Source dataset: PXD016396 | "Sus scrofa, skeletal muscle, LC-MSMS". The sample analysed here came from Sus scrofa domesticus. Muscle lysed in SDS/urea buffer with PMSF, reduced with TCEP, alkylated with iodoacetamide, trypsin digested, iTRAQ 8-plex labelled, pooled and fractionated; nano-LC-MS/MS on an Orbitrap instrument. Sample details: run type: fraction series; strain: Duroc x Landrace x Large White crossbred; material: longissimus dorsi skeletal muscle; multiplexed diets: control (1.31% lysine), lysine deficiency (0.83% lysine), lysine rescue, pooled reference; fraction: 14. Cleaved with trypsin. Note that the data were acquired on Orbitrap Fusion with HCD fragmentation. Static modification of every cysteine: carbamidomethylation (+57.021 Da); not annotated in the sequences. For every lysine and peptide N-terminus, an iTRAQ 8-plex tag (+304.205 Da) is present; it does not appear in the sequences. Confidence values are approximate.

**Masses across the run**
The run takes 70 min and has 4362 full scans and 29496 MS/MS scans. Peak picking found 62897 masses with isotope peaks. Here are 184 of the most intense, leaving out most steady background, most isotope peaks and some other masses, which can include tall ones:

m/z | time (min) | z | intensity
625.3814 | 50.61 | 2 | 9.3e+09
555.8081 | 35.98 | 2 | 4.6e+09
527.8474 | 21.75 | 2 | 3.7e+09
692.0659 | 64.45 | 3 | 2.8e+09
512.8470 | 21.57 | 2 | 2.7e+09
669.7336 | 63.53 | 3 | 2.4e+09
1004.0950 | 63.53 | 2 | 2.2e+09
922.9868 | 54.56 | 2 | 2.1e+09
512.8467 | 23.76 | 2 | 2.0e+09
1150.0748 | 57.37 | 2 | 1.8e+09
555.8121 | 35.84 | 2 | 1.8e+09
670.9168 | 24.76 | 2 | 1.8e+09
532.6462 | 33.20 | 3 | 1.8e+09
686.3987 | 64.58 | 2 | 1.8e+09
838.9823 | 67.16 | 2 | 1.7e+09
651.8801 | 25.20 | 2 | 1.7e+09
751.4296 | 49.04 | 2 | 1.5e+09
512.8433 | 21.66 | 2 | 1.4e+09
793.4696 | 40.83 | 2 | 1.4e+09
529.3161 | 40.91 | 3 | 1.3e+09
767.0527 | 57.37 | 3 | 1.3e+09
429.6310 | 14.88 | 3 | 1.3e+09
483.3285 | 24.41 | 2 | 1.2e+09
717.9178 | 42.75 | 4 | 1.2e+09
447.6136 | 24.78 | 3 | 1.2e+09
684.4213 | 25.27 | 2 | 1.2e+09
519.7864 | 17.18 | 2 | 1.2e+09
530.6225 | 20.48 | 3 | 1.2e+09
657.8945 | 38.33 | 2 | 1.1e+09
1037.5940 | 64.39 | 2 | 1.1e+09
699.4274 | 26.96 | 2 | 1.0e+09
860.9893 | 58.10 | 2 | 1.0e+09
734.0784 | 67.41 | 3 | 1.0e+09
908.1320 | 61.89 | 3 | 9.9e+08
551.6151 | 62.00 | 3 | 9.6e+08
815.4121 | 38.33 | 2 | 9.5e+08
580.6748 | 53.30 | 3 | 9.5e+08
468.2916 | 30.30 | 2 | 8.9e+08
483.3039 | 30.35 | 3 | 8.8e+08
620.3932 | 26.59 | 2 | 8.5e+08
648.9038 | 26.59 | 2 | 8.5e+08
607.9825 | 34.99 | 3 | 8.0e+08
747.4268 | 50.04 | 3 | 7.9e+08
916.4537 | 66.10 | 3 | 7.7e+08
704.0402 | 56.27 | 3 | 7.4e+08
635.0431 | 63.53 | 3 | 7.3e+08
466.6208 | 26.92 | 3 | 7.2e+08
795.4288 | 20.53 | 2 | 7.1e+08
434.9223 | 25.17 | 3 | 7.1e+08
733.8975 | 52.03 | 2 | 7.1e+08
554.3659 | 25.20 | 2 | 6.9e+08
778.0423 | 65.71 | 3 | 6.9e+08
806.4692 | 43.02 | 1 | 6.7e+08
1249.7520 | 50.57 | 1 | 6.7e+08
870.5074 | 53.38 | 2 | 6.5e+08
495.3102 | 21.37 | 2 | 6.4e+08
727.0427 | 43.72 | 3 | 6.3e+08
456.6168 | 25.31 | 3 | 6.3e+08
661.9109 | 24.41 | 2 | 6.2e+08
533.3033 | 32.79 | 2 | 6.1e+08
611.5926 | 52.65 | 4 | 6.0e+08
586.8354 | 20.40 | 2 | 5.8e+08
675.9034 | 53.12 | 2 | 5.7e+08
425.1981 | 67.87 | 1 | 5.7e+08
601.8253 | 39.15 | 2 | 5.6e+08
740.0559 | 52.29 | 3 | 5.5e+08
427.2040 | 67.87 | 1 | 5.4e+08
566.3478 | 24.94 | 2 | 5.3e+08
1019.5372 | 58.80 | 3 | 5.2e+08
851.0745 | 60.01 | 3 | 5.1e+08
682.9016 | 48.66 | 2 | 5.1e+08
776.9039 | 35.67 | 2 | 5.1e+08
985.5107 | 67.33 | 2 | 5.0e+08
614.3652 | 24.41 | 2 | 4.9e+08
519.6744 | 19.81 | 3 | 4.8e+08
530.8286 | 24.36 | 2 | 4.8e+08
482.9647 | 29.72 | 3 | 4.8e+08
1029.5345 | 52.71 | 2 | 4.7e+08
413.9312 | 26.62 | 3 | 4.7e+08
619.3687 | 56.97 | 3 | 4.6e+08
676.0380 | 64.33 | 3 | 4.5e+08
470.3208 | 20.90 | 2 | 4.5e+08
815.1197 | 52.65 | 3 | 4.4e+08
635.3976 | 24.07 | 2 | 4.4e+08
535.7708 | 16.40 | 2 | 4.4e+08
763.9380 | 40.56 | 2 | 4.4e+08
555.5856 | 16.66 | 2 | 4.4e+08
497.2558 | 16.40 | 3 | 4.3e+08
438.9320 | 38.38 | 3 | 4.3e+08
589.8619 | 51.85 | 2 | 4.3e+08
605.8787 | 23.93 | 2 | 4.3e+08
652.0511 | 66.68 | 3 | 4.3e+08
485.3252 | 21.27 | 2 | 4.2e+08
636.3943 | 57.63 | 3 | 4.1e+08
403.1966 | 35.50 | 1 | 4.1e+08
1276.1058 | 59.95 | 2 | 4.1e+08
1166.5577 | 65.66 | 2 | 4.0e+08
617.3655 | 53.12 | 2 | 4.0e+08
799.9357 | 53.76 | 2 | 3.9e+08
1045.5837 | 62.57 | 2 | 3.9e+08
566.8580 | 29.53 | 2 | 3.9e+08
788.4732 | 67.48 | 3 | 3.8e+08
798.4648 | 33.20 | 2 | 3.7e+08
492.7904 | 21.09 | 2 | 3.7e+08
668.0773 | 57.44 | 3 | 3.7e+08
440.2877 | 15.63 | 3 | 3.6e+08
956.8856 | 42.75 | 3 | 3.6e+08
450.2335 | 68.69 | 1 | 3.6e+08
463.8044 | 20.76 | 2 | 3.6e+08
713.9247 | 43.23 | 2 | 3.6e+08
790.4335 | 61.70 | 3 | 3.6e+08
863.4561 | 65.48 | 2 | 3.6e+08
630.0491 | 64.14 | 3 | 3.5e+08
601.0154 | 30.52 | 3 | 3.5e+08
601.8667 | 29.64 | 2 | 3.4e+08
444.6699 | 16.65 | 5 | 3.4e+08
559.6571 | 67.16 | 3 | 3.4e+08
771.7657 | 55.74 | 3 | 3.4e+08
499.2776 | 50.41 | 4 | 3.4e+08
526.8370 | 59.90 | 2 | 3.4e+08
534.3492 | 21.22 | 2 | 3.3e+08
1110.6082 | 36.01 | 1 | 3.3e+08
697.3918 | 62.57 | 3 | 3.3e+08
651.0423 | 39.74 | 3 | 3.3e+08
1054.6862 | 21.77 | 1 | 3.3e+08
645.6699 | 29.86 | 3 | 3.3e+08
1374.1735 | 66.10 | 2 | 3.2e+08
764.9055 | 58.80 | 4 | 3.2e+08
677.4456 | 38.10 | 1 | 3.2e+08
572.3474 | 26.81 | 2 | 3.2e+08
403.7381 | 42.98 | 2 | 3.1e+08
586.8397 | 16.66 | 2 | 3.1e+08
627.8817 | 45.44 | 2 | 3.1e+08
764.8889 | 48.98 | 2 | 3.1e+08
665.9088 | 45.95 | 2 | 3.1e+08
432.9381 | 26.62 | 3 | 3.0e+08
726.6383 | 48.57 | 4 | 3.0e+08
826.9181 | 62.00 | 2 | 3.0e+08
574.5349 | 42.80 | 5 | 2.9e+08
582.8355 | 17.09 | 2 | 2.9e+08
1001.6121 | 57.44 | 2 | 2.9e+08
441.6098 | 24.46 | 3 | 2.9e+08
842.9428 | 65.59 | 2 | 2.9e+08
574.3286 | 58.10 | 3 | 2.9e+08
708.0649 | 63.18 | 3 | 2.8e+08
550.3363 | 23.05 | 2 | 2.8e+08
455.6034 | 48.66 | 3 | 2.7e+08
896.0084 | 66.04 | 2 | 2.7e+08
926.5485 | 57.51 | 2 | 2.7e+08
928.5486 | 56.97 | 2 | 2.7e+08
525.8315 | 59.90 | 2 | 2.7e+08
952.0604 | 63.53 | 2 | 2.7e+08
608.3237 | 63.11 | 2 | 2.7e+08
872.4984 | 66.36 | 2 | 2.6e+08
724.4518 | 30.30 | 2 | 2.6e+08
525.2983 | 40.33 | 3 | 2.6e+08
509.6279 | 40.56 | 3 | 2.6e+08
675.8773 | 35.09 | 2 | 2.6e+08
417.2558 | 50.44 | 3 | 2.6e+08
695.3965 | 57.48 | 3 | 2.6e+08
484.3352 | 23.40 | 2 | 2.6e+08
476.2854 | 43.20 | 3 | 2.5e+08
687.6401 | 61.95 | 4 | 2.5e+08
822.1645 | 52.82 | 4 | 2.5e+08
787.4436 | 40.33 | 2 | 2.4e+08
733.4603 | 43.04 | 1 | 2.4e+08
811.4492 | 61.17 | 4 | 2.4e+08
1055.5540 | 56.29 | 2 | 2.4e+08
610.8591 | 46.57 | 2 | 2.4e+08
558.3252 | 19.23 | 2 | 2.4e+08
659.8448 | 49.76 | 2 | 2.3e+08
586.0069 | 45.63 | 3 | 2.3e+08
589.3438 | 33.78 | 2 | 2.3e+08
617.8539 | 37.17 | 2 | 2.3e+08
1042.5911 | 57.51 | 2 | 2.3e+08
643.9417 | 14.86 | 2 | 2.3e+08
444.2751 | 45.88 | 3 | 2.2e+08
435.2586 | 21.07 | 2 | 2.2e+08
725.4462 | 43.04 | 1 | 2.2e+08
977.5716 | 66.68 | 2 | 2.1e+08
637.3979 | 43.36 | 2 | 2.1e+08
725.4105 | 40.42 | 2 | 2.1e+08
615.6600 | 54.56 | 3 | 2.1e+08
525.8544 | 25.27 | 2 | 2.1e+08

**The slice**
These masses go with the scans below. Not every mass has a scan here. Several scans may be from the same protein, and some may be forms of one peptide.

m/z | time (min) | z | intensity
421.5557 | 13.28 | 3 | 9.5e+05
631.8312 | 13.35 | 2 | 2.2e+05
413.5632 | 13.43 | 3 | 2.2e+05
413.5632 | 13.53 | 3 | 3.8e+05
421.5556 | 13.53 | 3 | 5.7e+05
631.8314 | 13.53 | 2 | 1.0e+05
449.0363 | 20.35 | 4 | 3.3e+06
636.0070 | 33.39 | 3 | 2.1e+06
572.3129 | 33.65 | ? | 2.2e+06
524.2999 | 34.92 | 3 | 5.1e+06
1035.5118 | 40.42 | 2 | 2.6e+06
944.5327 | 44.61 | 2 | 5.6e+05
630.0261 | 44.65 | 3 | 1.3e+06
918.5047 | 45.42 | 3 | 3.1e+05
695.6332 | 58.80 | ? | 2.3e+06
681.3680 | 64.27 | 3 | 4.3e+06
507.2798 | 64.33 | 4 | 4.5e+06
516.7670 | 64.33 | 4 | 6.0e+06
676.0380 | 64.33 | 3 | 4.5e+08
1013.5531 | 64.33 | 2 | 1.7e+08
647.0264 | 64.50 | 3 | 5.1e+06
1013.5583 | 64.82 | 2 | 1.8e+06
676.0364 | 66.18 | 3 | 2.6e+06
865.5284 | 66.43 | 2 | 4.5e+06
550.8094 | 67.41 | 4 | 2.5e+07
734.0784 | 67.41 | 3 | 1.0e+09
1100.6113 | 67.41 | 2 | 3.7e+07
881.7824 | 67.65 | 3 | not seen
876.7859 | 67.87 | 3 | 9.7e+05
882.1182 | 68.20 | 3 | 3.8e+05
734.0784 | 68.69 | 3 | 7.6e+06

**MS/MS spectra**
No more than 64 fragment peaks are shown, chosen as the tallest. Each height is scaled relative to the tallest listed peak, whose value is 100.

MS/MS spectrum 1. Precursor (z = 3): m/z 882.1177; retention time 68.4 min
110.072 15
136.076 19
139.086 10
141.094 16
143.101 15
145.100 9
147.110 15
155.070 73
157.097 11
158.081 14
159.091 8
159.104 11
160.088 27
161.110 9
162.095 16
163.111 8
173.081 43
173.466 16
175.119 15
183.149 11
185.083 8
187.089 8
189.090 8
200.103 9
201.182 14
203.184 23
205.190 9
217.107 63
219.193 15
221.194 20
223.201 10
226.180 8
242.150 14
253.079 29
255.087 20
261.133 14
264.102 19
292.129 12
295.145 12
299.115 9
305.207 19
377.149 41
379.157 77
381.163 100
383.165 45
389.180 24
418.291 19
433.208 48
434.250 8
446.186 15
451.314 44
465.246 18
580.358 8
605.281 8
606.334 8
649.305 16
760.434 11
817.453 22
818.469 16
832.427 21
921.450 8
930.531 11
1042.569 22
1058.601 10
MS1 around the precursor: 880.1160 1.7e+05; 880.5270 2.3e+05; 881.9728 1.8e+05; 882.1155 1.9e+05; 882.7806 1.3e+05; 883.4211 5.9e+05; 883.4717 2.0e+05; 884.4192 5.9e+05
Interpretation: EATWESVSMM(+15.99)LQLGGTVIGSAR at M+1 - very low, 35%; else EATWESVSM(+15.99)MLQLGGTVIGSAR at M+1 - very low, 30%; else anything else - very low, 35%
Same sequence; the site is what is uncertain.
Assignments for the leading candidate: 817.453 y9+; 175.119 y1+; 930.531 y10+; 760.434 y8+; 1058.601 y11+; 921.450 b5+; 159.091 imm. W; 434.250 b1+; 606.334 b3+

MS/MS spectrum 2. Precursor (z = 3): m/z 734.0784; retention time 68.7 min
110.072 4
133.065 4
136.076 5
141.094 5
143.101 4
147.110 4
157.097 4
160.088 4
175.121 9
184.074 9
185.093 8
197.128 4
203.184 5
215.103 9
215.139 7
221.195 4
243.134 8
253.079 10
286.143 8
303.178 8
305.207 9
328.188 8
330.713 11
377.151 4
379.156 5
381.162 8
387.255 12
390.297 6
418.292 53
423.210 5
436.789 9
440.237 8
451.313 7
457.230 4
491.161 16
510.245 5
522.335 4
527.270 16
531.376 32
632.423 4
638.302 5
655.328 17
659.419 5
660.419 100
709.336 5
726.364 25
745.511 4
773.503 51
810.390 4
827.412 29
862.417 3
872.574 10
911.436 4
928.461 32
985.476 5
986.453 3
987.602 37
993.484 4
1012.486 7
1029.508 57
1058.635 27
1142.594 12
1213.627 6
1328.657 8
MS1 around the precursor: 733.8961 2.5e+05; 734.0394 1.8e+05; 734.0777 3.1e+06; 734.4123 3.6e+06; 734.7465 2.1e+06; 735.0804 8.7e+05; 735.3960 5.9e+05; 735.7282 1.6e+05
Interpretation: IIEIVDAITTTAQSHQR - high, 99%
Assignments: 660.419 b3+; 1029.508 y9+; 418.292 b1+; 773.503 b4+; 987.602 b6+; 531.376 b2+; 928.461 y8+; 827.412 y7+; 1058.635 b7+; 726.364 y6+; 655.328 y5+; 527.270 y4+; 1142.594 y10+; 872.574 b5+; 175.121 y1+; 215.103 int(VD); 440.237 y3+; 1328.657 y12+; 303.178 y2+; 243.134 int(IE); 328.188 int(IVD); 1012.486 y9-NH3+; 215.139 int(IT); 1213.627 y11+; 390.297 a1+; 423.210 y3-NH3+; 638.302 y5-NH3+; 709.336 y6-NH3+; 510.245 y4-NH3+; 110.072 imm. H; 810.390 y7-NH3+; 632.423 a3+; 745.511 a4+; 197.128 int(IT-H2O); 911.436 y8-NH3+; 457.230 int(EIVD)

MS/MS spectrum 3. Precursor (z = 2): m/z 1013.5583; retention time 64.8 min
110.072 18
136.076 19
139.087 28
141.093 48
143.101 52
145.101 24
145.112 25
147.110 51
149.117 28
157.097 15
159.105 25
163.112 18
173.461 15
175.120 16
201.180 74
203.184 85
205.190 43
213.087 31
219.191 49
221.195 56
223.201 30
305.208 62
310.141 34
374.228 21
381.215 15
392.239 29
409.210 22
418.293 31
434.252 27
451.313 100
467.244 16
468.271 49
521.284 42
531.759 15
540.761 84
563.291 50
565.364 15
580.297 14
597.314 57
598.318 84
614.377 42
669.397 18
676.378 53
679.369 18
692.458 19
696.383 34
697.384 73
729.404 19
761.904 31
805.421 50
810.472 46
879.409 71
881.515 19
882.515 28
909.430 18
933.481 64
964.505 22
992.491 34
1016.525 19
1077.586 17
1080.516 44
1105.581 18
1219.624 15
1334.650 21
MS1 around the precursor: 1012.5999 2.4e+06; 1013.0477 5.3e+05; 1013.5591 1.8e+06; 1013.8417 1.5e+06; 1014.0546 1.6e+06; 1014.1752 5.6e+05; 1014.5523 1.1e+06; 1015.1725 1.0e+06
Interpretation: SEWGDLLNDLQK - high, 99%
Assignments: 451.313 y1+; 879.409 b5+; 521.284 b2+; 992.491 b6+; 392.239 b1+; 1334.650 b9+; 692.458 y3+; 679.369 a3+; 1105.581 b7+; 1077.586 a7+; 1219.624 b8+

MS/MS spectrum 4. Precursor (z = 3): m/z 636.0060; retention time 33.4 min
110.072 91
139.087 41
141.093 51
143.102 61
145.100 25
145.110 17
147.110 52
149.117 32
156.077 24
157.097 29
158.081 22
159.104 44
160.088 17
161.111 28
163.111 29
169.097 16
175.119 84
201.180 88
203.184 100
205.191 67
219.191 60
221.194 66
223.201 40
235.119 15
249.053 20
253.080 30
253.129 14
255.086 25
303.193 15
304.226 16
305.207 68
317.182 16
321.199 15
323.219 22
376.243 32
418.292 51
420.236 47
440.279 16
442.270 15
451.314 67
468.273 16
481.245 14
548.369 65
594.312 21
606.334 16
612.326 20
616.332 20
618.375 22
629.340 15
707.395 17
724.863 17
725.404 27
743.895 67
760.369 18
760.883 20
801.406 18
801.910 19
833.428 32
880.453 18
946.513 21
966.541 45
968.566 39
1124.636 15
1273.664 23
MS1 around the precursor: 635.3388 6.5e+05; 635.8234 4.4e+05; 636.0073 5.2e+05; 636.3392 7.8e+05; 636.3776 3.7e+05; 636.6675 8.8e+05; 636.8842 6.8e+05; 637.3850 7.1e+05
Interpretation: DGRPTELGGCTAIVR - high, 99%
Assignments: 175.119 y1+; 743.895 y14++; 420.236 b1+; 833.428 y8+; 1273.664 y12+; 594.312 b9++; 946.513 y9+; 616.332 b3-NH3+; 760.369 b12++; 724.863 b11++; 317.182 b3++

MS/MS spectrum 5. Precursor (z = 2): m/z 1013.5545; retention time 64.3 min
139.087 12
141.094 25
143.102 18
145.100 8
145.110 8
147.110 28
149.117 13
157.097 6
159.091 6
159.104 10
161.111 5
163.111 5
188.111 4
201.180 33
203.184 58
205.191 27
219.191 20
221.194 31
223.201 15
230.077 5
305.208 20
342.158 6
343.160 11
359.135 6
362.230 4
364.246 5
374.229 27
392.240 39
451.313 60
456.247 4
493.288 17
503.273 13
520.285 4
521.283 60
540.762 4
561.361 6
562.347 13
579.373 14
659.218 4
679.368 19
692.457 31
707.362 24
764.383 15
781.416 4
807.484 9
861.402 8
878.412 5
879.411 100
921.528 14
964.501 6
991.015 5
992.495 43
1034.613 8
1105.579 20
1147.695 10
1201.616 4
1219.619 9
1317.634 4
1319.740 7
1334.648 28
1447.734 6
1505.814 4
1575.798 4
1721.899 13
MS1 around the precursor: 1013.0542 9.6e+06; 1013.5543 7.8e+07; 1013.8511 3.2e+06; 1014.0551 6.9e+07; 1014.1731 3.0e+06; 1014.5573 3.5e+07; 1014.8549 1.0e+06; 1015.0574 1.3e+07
Same precursor as scan 3. Shared peaks include that scan's b2+, b5+, b6+, b7+, b8+, b9+, y1+ and y3+.
Interpretation: SEWGDLLNDLQK - high, 99%
Assignments: 879.411 b5+; 451.313 y1+; 521.283 b2+; 992.495 b6+; 392.240 b1+; 692.457 y3+; 1334.648 b9+; 707.362 b3+; 1105.579 b7+; 679.368 a3+; 493.288 a2+; 764.383 b4+; 921.528 y5+; 579.373 y2+; 503.273 b2-H2O+; 562.347 y2-NH3+; 343.160 int(LND); 1147.695 y7+; 1219.619 b8+; 807.484 y4+; 1034.613 y6+; 861.402 b5-H2O+; 1319.740 y9+; 964.501 a6+; 1447.734 b10+; 359.135 int(WGD); 159.091 imm. W; 561.361 y2-H2O+; 230.077 int(ND); 364.246 a1+; 1575.798 b11+; 1505.814 y10+; 1201.616 b8-H2O+

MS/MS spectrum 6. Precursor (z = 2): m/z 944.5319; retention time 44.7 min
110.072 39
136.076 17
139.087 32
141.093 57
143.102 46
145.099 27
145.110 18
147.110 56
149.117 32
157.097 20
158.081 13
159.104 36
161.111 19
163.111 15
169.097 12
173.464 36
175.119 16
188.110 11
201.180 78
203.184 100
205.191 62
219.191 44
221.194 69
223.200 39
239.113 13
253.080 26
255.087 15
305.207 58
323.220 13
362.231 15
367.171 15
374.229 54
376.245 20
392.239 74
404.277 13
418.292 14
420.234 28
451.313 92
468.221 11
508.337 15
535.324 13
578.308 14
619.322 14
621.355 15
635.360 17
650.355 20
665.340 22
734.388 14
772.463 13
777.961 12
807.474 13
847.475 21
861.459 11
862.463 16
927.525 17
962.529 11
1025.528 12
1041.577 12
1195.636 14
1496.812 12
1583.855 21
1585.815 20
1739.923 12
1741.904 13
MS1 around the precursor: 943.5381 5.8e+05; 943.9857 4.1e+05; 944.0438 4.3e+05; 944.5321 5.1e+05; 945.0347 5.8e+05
Interpretation: SPSTGLYANLEK - high, 99%
Assignments: 451.313 y1+; 392.239 b1+; 305.207 tag ion; 847.475 b6+; 136.076 imm. Y; 734.388 b5+; 807.474 y4+; 1041.577 y6+; 1496.812 y11+

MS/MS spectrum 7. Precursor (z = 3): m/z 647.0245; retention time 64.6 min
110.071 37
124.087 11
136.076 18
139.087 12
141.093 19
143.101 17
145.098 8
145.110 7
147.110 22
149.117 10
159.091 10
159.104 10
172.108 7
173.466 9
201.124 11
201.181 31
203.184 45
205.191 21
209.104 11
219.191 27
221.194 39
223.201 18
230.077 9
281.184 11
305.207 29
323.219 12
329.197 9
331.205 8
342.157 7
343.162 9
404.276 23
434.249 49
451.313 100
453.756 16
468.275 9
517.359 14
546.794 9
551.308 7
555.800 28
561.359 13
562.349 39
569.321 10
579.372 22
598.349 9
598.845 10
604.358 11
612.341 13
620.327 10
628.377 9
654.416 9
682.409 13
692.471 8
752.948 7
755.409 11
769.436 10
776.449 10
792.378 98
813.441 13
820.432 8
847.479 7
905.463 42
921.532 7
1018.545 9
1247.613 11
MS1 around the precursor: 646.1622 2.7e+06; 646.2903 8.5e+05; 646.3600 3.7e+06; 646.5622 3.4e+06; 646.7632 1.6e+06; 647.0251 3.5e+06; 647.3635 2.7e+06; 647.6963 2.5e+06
Relative to scan 5, this peptide measures about 87.04 Da lighter. Shared peaks include scan 5's y1+, y2+ and y5+. Shifted by that mass: that scan's b2+ to 434.249 (b1+ here), b3+ to 620.327 (b2+ here), b5+ to 792.378 (b4+ here), b6+ to 905.463 (b5+ here), b7+ to 1018.545 (b6+ here).
Interpretation: EWGDLLNDLQK - high, 99%
Assignments: 451.313 y1+; 792.378 b4+; 434.249 b1+; 905.463 b5+; 562.349 y2-NH3+; 579.372 y2+; 561.359 y2-H2O+; 1247.613 b8+; 159.091 imm. W; 620.327 b2+; 1018.545 b6+; 921.532 y5+

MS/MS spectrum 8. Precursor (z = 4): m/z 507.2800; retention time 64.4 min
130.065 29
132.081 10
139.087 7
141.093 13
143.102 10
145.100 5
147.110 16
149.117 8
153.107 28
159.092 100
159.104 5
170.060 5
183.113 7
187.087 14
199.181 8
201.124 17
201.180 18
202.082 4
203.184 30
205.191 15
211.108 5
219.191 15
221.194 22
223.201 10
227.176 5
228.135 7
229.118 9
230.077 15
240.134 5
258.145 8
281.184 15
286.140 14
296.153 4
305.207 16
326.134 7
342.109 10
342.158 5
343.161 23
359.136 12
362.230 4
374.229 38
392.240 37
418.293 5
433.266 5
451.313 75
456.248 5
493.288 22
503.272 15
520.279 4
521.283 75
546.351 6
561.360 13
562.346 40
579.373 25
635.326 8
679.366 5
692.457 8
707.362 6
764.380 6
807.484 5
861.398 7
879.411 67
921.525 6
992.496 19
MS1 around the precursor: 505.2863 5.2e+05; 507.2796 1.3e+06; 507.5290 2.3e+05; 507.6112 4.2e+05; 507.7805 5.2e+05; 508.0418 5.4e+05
Same neutral mass as scan 5, in a different charge state and at about the same time. The peaks in common include scan 5's b4+, b5+, b6+, y1+, y2+, y3+, y4+ and y5+.
Interpretation: SEWGDLLNDLQK - high, 99%
Assignments: 159.092 imm. W; 521.283 b2+; 451.313 y1+; 879.411 b5+; 562.346 y2-NH3+; 392.240 b1+; 579.373 y2+; 343.161 int(LND); 493.288 a2+; 992.496 b6+; 201.124 int(DL-CO); 230.077 int(ND); 503.272 b2-H2O+; 286.140 int(GDL); 561.360 y2-H2O+; 359.136 int(WGD); 229.118 int(DL); 692.457 y3+; 199.181 int(LL-CO); 228.135 int(LN); 861.398 b5-H2O+; 707.362 b3+; 921.525 y5+; 764.380 b4+; 679.366 a3+; 807.484 y4+; 227.176 int(LL); 202.082 int(ND-CO)

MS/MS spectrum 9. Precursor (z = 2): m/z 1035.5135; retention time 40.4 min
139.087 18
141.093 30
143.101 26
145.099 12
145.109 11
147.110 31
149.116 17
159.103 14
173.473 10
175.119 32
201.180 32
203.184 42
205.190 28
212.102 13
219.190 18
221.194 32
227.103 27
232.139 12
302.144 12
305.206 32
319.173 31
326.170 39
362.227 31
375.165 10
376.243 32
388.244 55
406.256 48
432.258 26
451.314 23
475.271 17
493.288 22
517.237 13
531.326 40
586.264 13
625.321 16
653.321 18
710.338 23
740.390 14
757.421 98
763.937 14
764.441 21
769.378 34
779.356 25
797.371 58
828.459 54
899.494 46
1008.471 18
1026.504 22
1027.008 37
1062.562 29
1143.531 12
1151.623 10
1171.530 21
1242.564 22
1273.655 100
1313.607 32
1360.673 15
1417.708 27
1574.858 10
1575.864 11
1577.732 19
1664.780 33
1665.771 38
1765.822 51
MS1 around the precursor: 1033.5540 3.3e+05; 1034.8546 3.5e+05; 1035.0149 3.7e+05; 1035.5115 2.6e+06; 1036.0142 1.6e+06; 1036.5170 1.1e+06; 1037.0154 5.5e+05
Interpretation: TSCGSPNYAAPEVISGR - high, 99%
Assignments: 1273.655 y12+; 757.421 y7+; 797.371 b5+; 828.459 y8+; 406.256 b1+; 899.494 y9+; 531.326 y5+; 326.170 int(PEV); 1665.771 y16+ isotope; 1027.008 p-NH3++; 769.378 a5+; 1664.780 y16+; 1313.607 b10+; 175.119 y1+; 319.173 y3+; 1062.562 y10+; 227.103 int(PE); 1417.708 y14+; 432.258 y4+; 779.356 b5-H2O+; 710.338 b4+; 1242.564 b9+; 1026.504 p-H2O++; 493.288 b2+; 1171.530 b8+; 1577.732 y15+; 653.321 b3+; 1008.471 b7+; 625.321 a3+; 1360.673 y13+; 740.390 y7-NH3+; 212.102 int(PN); 517.237 int(PNYAA); 232.139 y2+; 302.144 y3-NH3+; 375.165 int(PNY)

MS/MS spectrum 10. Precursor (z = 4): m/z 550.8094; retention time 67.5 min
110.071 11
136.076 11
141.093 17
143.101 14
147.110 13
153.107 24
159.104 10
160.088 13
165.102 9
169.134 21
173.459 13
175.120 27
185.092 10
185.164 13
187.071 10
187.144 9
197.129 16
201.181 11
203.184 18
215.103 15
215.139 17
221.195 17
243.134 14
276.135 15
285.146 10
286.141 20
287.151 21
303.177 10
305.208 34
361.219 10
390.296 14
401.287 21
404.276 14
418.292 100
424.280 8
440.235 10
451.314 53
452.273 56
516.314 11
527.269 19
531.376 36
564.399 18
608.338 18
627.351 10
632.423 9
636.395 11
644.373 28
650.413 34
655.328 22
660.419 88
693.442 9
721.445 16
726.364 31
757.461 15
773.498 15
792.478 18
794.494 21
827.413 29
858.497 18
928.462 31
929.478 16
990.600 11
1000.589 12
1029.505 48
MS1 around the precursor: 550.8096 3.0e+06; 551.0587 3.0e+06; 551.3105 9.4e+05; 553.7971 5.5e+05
Same neutral mass as scan 2, in a different charge state. Recurring here: that scan's y2+, y3+, y4+, y5+, y6+, y7+, y8+ and y9+.
Interpretation: IIEIVDAITTTAQSHQR - high, 99%
Assignments: 418.292 b1+; 660.419 b3+; 1029.505 y9+; 531.376 b2+; 726.364 y6+; 928.462 y8+; 827.413 y7+; 175.120 y1+; 655.328 y5+; 286.141 int(VDA); 527.269 y4+; 773.498 b4+; 390.296 a1+; 110.071 imm. H; 303.177 y2+; 440.235 y3+; 632.423 a3+

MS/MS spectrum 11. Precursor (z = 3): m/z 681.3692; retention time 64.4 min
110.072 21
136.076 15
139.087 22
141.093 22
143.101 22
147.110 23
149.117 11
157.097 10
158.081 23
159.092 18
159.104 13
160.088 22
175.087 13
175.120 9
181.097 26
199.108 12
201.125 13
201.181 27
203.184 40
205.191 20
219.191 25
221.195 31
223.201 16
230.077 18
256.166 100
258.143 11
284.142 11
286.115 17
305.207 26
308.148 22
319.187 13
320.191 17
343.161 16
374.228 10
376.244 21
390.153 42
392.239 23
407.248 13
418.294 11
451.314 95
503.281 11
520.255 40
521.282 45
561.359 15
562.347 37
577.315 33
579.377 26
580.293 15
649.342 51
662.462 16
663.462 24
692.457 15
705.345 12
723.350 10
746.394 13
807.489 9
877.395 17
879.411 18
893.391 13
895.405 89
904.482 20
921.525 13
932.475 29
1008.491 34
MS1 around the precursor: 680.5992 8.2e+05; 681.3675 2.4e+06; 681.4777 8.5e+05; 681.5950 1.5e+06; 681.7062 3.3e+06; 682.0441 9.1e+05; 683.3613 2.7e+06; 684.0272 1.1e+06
Compared with scan 3, this peptide measures about 15.98 Da heavier. The peaks in common include that scan's b1+, b2+, y1+ and y3+. Moved by the same mass: scan 3's b5+ to 895.405, b6+ to 1008.491.
Interpretation: SEW(+15.99)GDLLNDLQK - fairly high, 90%
Assignments: 451.314 y1+; 895.405 b5+; 521.282 b2+; 562.347 y2-NH3+; 1008.491 b6+; 579.377 y2+; 392.239 b1+; 904.482 y5-NH3+; 159.092 imm. W; 877.395 b5-H2O+; 343.161 int(LND); 561.359 y2-H2O+; 692.457 y3+; 921.525 y5+; 705.345 b3-H2O+; 503.281 b2-H2O+; 723.350 b3+; 807.489 y4+

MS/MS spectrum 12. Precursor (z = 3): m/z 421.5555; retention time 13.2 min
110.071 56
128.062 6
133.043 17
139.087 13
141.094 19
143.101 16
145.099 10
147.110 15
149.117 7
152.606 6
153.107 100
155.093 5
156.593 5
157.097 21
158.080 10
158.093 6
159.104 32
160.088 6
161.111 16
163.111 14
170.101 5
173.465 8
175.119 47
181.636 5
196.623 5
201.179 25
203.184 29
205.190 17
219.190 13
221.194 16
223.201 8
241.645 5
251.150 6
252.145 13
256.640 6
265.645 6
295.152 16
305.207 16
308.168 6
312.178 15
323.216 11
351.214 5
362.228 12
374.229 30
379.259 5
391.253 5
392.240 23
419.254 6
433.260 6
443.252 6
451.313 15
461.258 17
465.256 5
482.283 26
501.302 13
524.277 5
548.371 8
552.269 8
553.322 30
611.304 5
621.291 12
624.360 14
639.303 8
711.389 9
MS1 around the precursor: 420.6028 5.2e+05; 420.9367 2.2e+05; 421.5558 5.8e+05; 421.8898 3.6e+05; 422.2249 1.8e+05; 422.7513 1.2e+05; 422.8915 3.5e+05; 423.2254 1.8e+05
Interpretation: SCSAAGLHR - high, 99%
Assignments: 110.071 imm. H; 175.119 y1+; 553.322 y5+; 482.283 y4+; 392.240 b1+; 133.043 imm. C(cam); 295.152 y2-NH3+; 312.178 y2+; 624.360 y6+; 621.291 b3-H2O+; 711.389 y7+; 552.269 b2+; 639.303 b3+; 158.093 y1-NH3+; 524.277 a2+; 611.304 a3+; 465.256 y4-NH3+; 241.645 y4++; 156.593 y2++

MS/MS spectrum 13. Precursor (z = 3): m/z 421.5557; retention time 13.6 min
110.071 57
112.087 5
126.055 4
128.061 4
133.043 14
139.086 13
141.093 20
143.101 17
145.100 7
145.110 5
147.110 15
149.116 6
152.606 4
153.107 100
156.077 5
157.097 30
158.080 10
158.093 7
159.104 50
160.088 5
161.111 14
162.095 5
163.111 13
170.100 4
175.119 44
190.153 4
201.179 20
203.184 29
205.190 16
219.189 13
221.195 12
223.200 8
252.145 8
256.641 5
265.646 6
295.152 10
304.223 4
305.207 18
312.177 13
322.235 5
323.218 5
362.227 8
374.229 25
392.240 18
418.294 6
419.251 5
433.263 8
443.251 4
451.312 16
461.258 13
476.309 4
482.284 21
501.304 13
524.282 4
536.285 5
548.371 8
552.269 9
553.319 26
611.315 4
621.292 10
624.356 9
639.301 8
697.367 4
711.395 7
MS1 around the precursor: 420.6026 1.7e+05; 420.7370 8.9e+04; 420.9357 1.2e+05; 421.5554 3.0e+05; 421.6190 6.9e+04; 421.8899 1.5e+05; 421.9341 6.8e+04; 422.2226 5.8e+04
Same precursor as scan 12 and at about the same time. The peaks in common include scan 12's b2+, b3+, y1+, y2+, y4+, y5+, y6+ and y7+.
Interpretation: SCSAAGLHR - high, 99%
Assignments: 110.071 imm. H; 175.119 y1+; 553.319 y5+; 482.284 y4+; 392.240 b1+; 133.043 imm. C(cam); 312.177 y2+; 295.152 y2-NH3+; 621.292 b3-H2O+; 624.356 y6+; 552.269 b2+; 639.301 b3+; 711.395 y7+; 158.093 y1-NH3+; 536.285 y5-NH3+; 112.087 imm. R-NH3; 524.282 a2+; 611.315 a3+

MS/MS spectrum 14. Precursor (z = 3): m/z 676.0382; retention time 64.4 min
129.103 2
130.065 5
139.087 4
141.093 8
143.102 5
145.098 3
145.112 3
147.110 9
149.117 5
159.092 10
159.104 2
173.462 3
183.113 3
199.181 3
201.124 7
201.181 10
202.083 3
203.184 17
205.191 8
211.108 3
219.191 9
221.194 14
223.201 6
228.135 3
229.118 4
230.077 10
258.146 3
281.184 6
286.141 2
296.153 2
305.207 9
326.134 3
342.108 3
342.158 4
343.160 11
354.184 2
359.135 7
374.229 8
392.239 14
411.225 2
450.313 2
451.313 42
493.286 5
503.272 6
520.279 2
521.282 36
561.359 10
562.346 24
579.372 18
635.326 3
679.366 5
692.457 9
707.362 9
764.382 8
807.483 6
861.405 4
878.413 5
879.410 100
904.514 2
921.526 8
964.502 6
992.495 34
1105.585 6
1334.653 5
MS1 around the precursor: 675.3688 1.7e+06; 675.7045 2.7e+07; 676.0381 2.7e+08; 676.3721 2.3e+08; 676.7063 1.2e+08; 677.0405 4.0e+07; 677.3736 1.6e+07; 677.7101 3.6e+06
The same neutral mass as scan 5, at another charge and at about the same time. Recurring here: scan 5's b6+, b7+, b9+, y1+, y2+, y3+, y4+ and y5+.
Interpretation: SEWGDLLNDLQK - high, 99%
Assignments: 879.410 b5+; 451.313 y1+; 521.282 b2+; 992.495 b6+; 562.346 y2-NH3+; 579.372 y2+; 392.239 b1+; 343.160 int(LND); 230.077 int(ND); 159.092 imm. W; 561.359 y2-H2O+; 707.362 b3+; 692.457 y3+; 764.382 b4+; 921.526 y5+; 201.124 int(DL-CO); 359.135 int(WGD); 964.502 a6+; 807.483 y4+; 503.272 b2-H2O+; 1105.585 b7+; 1334.653 b9+; 679.366 a3+; 493.286 a2+; 861.405 b5-H2O+; 229.118 int(DL); 202.083 int(ND-CO); 228.135 int(LN); 286.141 int(GDL)

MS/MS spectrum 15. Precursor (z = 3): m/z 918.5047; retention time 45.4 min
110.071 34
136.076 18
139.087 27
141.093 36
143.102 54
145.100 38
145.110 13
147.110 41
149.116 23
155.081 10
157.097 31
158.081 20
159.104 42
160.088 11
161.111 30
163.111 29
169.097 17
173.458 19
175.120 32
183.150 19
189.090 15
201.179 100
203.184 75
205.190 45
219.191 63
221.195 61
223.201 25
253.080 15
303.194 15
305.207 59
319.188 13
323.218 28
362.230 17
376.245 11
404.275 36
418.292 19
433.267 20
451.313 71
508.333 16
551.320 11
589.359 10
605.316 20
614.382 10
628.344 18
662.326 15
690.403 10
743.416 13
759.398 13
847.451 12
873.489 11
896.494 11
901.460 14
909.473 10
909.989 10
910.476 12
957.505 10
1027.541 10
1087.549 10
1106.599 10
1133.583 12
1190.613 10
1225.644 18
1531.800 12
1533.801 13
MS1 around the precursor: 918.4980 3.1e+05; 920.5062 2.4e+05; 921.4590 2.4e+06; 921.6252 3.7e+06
Interpretation: none found

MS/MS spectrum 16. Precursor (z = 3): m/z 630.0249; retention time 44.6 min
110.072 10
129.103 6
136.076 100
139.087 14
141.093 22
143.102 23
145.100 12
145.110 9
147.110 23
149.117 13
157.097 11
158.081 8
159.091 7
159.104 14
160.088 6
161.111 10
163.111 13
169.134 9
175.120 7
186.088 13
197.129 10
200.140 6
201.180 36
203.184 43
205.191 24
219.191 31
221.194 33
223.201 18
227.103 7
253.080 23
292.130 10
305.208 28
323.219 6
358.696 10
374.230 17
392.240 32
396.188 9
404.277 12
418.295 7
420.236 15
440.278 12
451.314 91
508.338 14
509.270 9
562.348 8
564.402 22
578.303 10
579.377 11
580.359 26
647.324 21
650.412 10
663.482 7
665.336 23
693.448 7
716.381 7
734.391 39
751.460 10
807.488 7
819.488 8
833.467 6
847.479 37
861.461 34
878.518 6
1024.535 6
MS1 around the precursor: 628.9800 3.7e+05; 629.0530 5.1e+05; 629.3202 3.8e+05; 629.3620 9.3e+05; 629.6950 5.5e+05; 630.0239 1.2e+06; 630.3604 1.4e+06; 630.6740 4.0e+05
The same neutral mass as scan 6, at another charge and at about the same time. The peaks in common include that scan's b1+, b5+, b6+, y1+ and y4+.
Interpretation: SPSTGLYANLEK - high, 99%
Assignments: 136.076 imm. Y; 451.314 y1+; 734.391 b5+; 847.479 b6+; 392.240 b1+; 305.208 tag ion; 580.359 y2+; 819.488 a6+; 562.348 y2-H2O+; 716.381 b5-H2O+; 807.488 y4+; 693.448 y3+; 878.518 y5+; 1024.535 y6-NH3+

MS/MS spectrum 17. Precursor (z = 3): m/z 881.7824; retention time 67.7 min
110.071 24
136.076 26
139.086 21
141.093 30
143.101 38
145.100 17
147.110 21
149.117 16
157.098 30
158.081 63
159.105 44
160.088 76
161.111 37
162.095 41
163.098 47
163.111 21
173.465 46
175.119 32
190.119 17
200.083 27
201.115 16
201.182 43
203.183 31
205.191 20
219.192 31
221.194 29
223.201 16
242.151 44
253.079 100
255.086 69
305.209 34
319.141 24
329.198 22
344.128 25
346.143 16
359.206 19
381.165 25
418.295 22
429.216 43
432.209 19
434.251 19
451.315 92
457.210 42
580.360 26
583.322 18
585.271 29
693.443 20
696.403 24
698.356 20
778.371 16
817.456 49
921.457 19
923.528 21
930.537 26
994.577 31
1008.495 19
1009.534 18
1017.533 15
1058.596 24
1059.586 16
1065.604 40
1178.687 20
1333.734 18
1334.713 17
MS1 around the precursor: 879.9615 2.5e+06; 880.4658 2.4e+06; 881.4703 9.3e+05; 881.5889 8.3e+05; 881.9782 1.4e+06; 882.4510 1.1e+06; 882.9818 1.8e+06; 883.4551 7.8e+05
Interpretation: EATWESVSMM(+15.99)LQLGGTVIGSAR - low, 45%; else EATWESVSM(+15.99)MLQLGGTVIGSAR - low, 45%
Same sequence; the site is what is uncertain.
Assignments for the leading candidate: 817.456 y9+; 175.119 y1+; 930.537 y10+; 1058.596 y11+; 1008.495 b6+; 434.251 b1+; 921.457 b5+

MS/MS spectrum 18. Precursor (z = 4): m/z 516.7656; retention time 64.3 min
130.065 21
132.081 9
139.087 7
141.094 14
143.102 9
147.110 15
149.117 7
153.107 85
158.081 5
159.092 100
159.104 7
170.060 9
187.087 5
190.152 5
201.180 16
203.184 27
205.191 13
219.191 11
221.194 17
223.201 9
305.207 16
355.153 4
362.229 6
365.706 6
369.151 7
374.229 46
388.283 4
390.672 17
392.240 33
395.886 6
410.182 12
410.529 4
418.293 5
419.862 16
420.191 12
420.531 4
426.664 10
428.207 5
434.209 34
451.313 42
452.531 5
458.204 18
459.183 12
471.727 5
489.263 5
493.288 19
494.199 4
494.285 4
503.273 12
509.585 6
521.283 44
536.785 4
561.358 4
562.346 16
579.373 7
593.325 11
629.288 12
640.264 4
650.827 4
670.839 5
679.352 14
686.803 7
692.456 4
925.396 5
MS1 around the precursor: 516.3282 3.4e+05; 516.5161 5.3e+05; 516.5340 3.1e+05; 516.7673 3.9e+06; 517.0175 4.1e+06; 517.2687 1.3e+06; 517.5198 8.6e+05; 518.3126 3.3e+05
Against scan 3, this peptide measures about 37.93 Da heavier. Shared peaks include that scan's b1+, b2+, y1+ and y3+.
Interpretation: SEWGDLLNDLQK and a calcium ion in place of two protons (+37.947 Da), position not fixed by the fragments - fairly high, 90%
Assignments: 159.092 imm. W; 521.283 b2+; 451.313 y1+; 392.240 b1+; 493.288 a2+; 562.346 y2-NH3+; 679.352 y9++; 503.273 b2-H2O+; 593.325 y7++; 579.373 y2+; 471.727 y5-NH3++; 670.839 y9-NH3++; 536.785 y6++; 650.827 y8++; 692.456 y3+

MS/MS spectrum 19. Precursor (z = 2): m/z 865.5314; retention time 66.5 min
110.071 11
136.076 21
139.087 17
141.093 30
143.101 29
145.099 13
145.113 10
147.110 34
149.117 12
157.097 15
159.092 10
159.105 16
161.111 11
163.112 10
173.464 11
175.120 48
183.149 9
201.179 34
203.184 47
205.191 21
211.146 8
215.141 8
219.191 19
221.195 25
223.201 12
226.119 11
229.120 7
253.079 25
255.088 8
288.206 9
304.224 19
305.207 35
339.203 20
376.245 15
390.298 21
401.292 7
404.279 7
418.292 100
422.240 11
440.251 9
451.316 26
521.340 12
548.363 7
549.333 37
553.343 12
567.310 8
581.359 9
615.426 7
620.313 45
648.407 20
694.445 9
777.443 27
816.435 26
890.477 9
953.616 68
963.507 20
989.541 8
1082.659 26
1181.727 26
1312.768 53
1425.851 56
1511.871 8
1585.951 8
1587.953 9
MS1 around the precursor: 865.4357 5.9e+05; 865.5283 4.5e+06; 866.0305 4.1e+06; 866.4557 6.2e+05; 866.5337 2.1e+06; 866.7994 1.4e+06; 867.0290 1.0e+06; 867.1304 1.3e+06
Interpretation: LMVEPLQTILIR - high, 99%
Assignments: 418.292 b1+; 953.616 y8+; 1425.851 b10-NH3+; 1312.768 y11+; 175.120 y1+; 549.333 b2+; 777.443 b4+; 1181.727 y10+; 1082.659 y9+; 390.298 a1+; 339.203 int(PLQ); 648.407 b3+; 521.340 a2+; 440.251 int(PLQT); 288.206 y2+; 401.292 y3+; 615.426 y5+

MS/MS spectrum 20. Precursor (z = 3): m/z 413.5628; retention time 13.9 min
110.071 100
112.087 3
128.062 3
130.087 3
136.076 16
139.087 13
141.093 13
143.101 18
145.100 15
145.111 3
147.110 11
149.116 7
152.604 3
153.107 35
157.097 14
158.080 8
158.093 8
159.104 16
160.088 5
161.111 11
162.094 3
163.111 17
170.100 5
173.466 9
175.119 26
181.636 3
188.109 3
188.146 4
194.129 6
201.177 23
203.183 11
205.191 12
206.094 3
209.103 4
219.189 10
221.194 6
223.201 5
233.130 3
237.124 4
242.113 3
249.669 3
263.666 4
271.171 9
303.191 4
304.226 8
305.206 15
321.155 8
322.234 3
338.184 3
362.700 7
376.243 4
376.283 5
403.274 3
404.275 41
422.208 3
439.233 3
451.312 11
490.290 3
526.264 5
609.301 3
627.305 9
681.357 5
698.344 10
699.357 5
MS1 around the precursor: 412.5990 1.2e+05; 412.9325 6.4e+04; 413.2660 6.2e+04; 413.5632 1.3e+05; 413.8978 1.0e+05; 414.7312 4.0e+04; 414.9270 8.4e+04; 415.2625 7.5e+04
Interpretation: VHATSTYR - high, 99%
Assignments: 110.071 imm. H; 404.275 b1+; 175.119 y1+; 136.076 imm. Y; 698.344 y6+; 627.305 y5+; 271.171 b2++; 321.155 y2-NH3+; 158.093 y1-NH3+; 376.283 a1+; 526.264 y4+; 422.208 y3-NH3+; 439.233 y3+; 609.301 y5-H2O+; 112.087 imm. R-NH3; 338.184 y2+

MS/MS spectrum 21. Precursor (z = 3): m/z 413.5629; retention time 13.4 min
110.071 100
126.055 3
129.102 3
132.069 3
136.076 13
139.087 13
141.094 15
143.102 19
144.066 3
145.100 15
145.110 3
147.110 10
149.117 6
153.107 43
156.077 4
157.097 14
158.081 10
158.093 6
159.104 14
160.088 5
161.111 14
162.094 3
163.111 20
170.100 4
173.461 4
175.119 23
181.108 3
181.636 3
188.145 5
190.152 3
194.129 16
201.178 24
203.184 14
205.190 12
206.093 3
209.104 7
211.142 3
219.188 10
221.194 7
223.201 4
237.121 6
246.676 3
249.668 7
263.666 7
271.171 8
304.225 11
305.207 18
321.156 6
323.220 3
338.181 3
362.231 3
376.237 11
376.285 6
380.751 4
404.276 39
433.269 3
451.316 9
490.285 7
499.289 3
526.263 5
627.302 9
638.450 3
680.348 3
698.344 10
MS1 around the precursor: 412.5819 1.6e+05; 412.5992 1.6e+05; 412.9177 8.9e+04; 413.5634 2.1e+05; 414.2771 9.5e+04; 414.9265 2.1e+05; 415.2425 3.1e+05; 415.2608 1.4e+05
Same precursor as scan 20 and at about the same time. The peaks in common include scan 20's b1+, b2++, y1+, y2+, y4+, y5+ and y6+.
Interpretation: VHATSTYR - high, 99%
Assignments: 110.071 imm. H; 404.276 b1+; 175.119 y1+; 136.076 imm. Y; 698.344 y6+; 627.302 y5+; 271.171 b2++; 321.156 y2-NH3+; 376.285 a1+; 158.093 y1-NH3+; 526.263 y4+; 338.181 y2+; 680.348 y6-H2O+

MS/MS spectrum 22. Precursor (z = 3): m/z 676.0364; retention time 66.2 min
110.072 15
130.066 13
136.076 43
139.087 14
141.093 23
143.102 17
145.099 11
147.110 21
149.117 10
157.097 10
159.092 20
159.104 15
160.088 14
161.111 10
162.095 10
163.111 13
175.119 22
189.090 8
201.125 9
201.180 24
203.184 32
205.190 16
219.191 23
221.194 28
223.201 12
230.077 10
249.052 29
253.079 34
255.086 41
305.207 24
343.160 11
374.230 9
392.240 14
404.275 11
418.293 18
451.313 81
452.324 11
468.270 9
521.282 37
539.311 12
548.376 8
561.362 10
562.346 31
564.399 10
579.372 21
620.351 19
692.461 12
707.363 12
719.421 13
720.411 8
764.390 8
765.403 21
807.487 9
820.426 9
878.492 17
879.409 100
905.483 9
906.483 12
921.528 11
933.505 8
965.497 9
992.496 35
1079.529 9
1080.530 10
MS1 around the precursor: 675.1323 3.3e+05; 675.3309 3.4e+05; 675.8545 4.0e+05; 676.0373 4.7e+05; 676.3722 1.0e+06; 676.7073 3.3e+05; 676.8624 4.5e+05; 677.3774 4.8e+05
The same neutral mass as scan 8, in a different charge state, but 2 min later. Shared peaks include that scan's b4+, b5+, b6+, y1+, y2+, y3+, y4+ and y5+.
Interpretation: SEWGDLLNDLQK - high, 99%
Assignments: 879.409 b5+; 451.313 y1+; 521.282 b2+; 992.496 b6+; 562.346 y2-NH3+; 579.372 y2+; 159.092 imm. W; 392.240 b1+; 707.363 b3+; 692.461 y3+; 343.160 int(LND); 921.528 y5+; 561.362 y2-H2O+; 807.487 y4+; 764.390 b4+

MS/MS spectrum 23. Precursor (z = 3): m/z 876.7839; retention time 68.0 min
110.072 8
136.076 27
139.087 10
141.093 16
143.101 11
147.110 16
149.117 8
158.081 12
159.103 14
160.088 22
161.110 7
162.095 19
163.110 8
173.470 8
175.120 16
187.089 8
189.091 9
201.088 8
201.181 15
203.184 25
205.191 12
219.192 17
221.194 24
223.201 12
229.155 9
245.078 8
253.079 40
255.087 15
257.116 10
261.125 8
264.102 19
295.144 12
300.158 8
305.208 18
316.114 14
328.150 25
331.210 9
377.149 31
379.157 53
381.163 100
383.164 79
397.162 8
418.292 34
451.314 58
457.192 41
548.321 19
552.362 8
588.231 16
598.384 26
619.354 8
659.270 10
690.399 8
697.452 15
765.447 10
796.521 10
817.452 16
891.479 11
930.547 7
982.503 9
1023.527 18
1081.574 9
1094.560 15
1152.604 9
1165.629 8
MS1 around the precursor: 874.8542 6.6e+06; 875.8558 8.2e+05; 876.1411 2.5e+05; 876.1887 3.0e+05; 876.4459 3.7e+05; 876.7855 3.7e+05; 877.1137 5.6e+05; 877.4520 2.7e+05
Interpretation: EATWESVSMMLQLGGTVIGSAR at M+1 - low, 60%; else anything else - low, 40%
Assignments: 817.452 y9+; 175.120 y1+; 930.547 y10+

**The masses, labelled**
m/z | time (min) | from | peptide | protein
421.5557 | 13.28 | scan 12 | SCSAAGLHR | PRKAA2
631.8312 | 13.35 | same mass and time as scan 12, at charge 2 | SCSAAGLHR | PRKAA2
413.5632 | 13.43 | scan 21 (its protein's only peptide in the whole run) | VHATSTYR | PAIP1 (rests on one peptide)
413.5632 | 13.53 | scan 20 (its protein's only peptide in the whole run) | VHATSTYR | PAIP1 (rests on one peptide)
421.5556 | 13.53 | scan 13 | SCSAAGLHR | PRKAA2
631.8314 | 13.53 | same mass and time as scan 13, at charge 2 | SCSAAGLHR | PRKAA2
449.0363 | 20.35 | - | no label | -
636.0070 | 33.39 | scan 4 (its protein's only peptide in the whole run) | DGRPTELGGCTAIVR | LMAN2L (rests on one peptide)
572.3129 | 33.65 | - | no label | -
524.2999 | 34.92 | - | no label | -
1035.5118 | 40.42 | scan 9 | TSCGSPNYAAPEVISGR | PRKAA2 (or a close relative)
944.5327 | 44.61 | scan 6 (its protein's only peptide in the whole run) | SPSTGLYANLEK | NAD-dependent protein deacetylase sirtuin-2 (A0A4X1T1L8) (rests on one peptide)
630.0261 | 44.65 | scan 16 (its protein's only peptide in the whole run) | SPSTGLYANLEK | NAD-dependent protein deacetylase sirtuin-2 (A0A4X1T1L8) (rests on one peptide)
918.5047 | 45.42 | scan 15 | no label | -
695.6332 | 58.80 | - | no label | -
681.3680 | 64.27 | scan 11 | SEW(+15.99)GDLLNDLQK | ATP-dependent 6-phosphofructokinase (A0A480SJI7)
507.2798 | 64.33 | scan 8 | SEWGDLLNDLQK | ATP-dependent 6-phosphofructokinase (A0A480SJI7)
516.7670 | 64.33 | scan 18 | SEWGDLLNDLQK with a calcium ion in place of two protons (+37.947 Da); the site is not settled | ATP-dependent 6-phosphofructokinase (A0A480SJI7)
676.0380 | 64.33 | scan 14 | SEWGDLLNDLQK | ATP-dependent 6-phosphofructokinase (A0A480SJI7)
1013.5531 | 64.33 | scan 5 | SEWGDLLNDLQK | ATP-dependent 6-phosphofructokinase (A0A480SJI7)
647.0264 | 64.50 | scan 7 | EWGDLLNDLQK | ATP-dependent 6-phosphofructokinase (A0A480SJI7)
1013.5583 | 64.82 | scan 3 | SEWGDLLNDLQK | ATP-dependent 6-phosphofructokinase (A0A480SJI7)
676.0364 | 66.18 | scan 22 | SEWGDLLNDLQK | ATP-dependent 6-phosphofructokinase (A0A480SJI7)
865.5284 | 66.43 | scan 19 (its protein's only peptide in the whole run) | LMVEPLQTILIR | Cullin-2 (A0A8D1D4E0) (rests on one peptide)
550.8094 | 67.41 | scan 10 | IIEIVDAITTTAQSHQR | ATP-dependent 6-phosphofructokinase (A0A480SJI7)
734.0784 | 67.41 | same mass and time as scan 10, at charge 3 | IIEIVDAITTTAQSHQR | ATP-dependent 6-phosphofructokinase (A0A480SJI7)
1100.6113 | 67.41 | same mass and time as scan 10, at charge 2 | IIEIVDAITTTAQSHQR | ATP-dependent 6-phosphofructokinase (A0A480SJI7)
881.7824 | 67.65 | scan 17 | EATWESVSMM(+15.99)LQLGGTVIGSAR (site uncertain) | ATP-dependent 6-phosphofructokinase (A0A480SJI7)
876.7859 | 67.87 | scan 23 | EATWESVSMMLQLGGTVIGSAR at M+1 (uncertain) | ATP-dependent 6-phosphofructokinase (A0A480SJI7), if the peptide is right
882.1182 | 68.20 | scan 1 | EATWESVSMM(+15.99)LQLGGTVIGSAR at M+1 (only a guess) | ATP-dependent 6-phosphofructokinase (A0A480SJI7), if the peptide is right
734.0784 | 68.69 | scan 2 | IIEIVDAITTTAQSHQR | ATP-dependent 6-phosphofructokinase (A0A480SJI7)

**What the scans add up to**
- Scans 2, 3, 5, 7, 8, 10, 11, 14, 17, 18 and 22: 4 peptides of ATP-dependent 6-phosphofructokinase (A0A480SJI7). These scans cover residues 94-115, 157-168 and 212-228 of its 807 residues. Scans 1 and 23 may belong here too.
- Scans 9, 12 and 13: 2 peptides of 5'-AMP-activated protein kinase catalytic subunit alpha-2 (PRKAA2, Q28948). These scans cover residues 172-188 and 489-497 of its 552 residues. 1 of the peptides could also come from a close relative.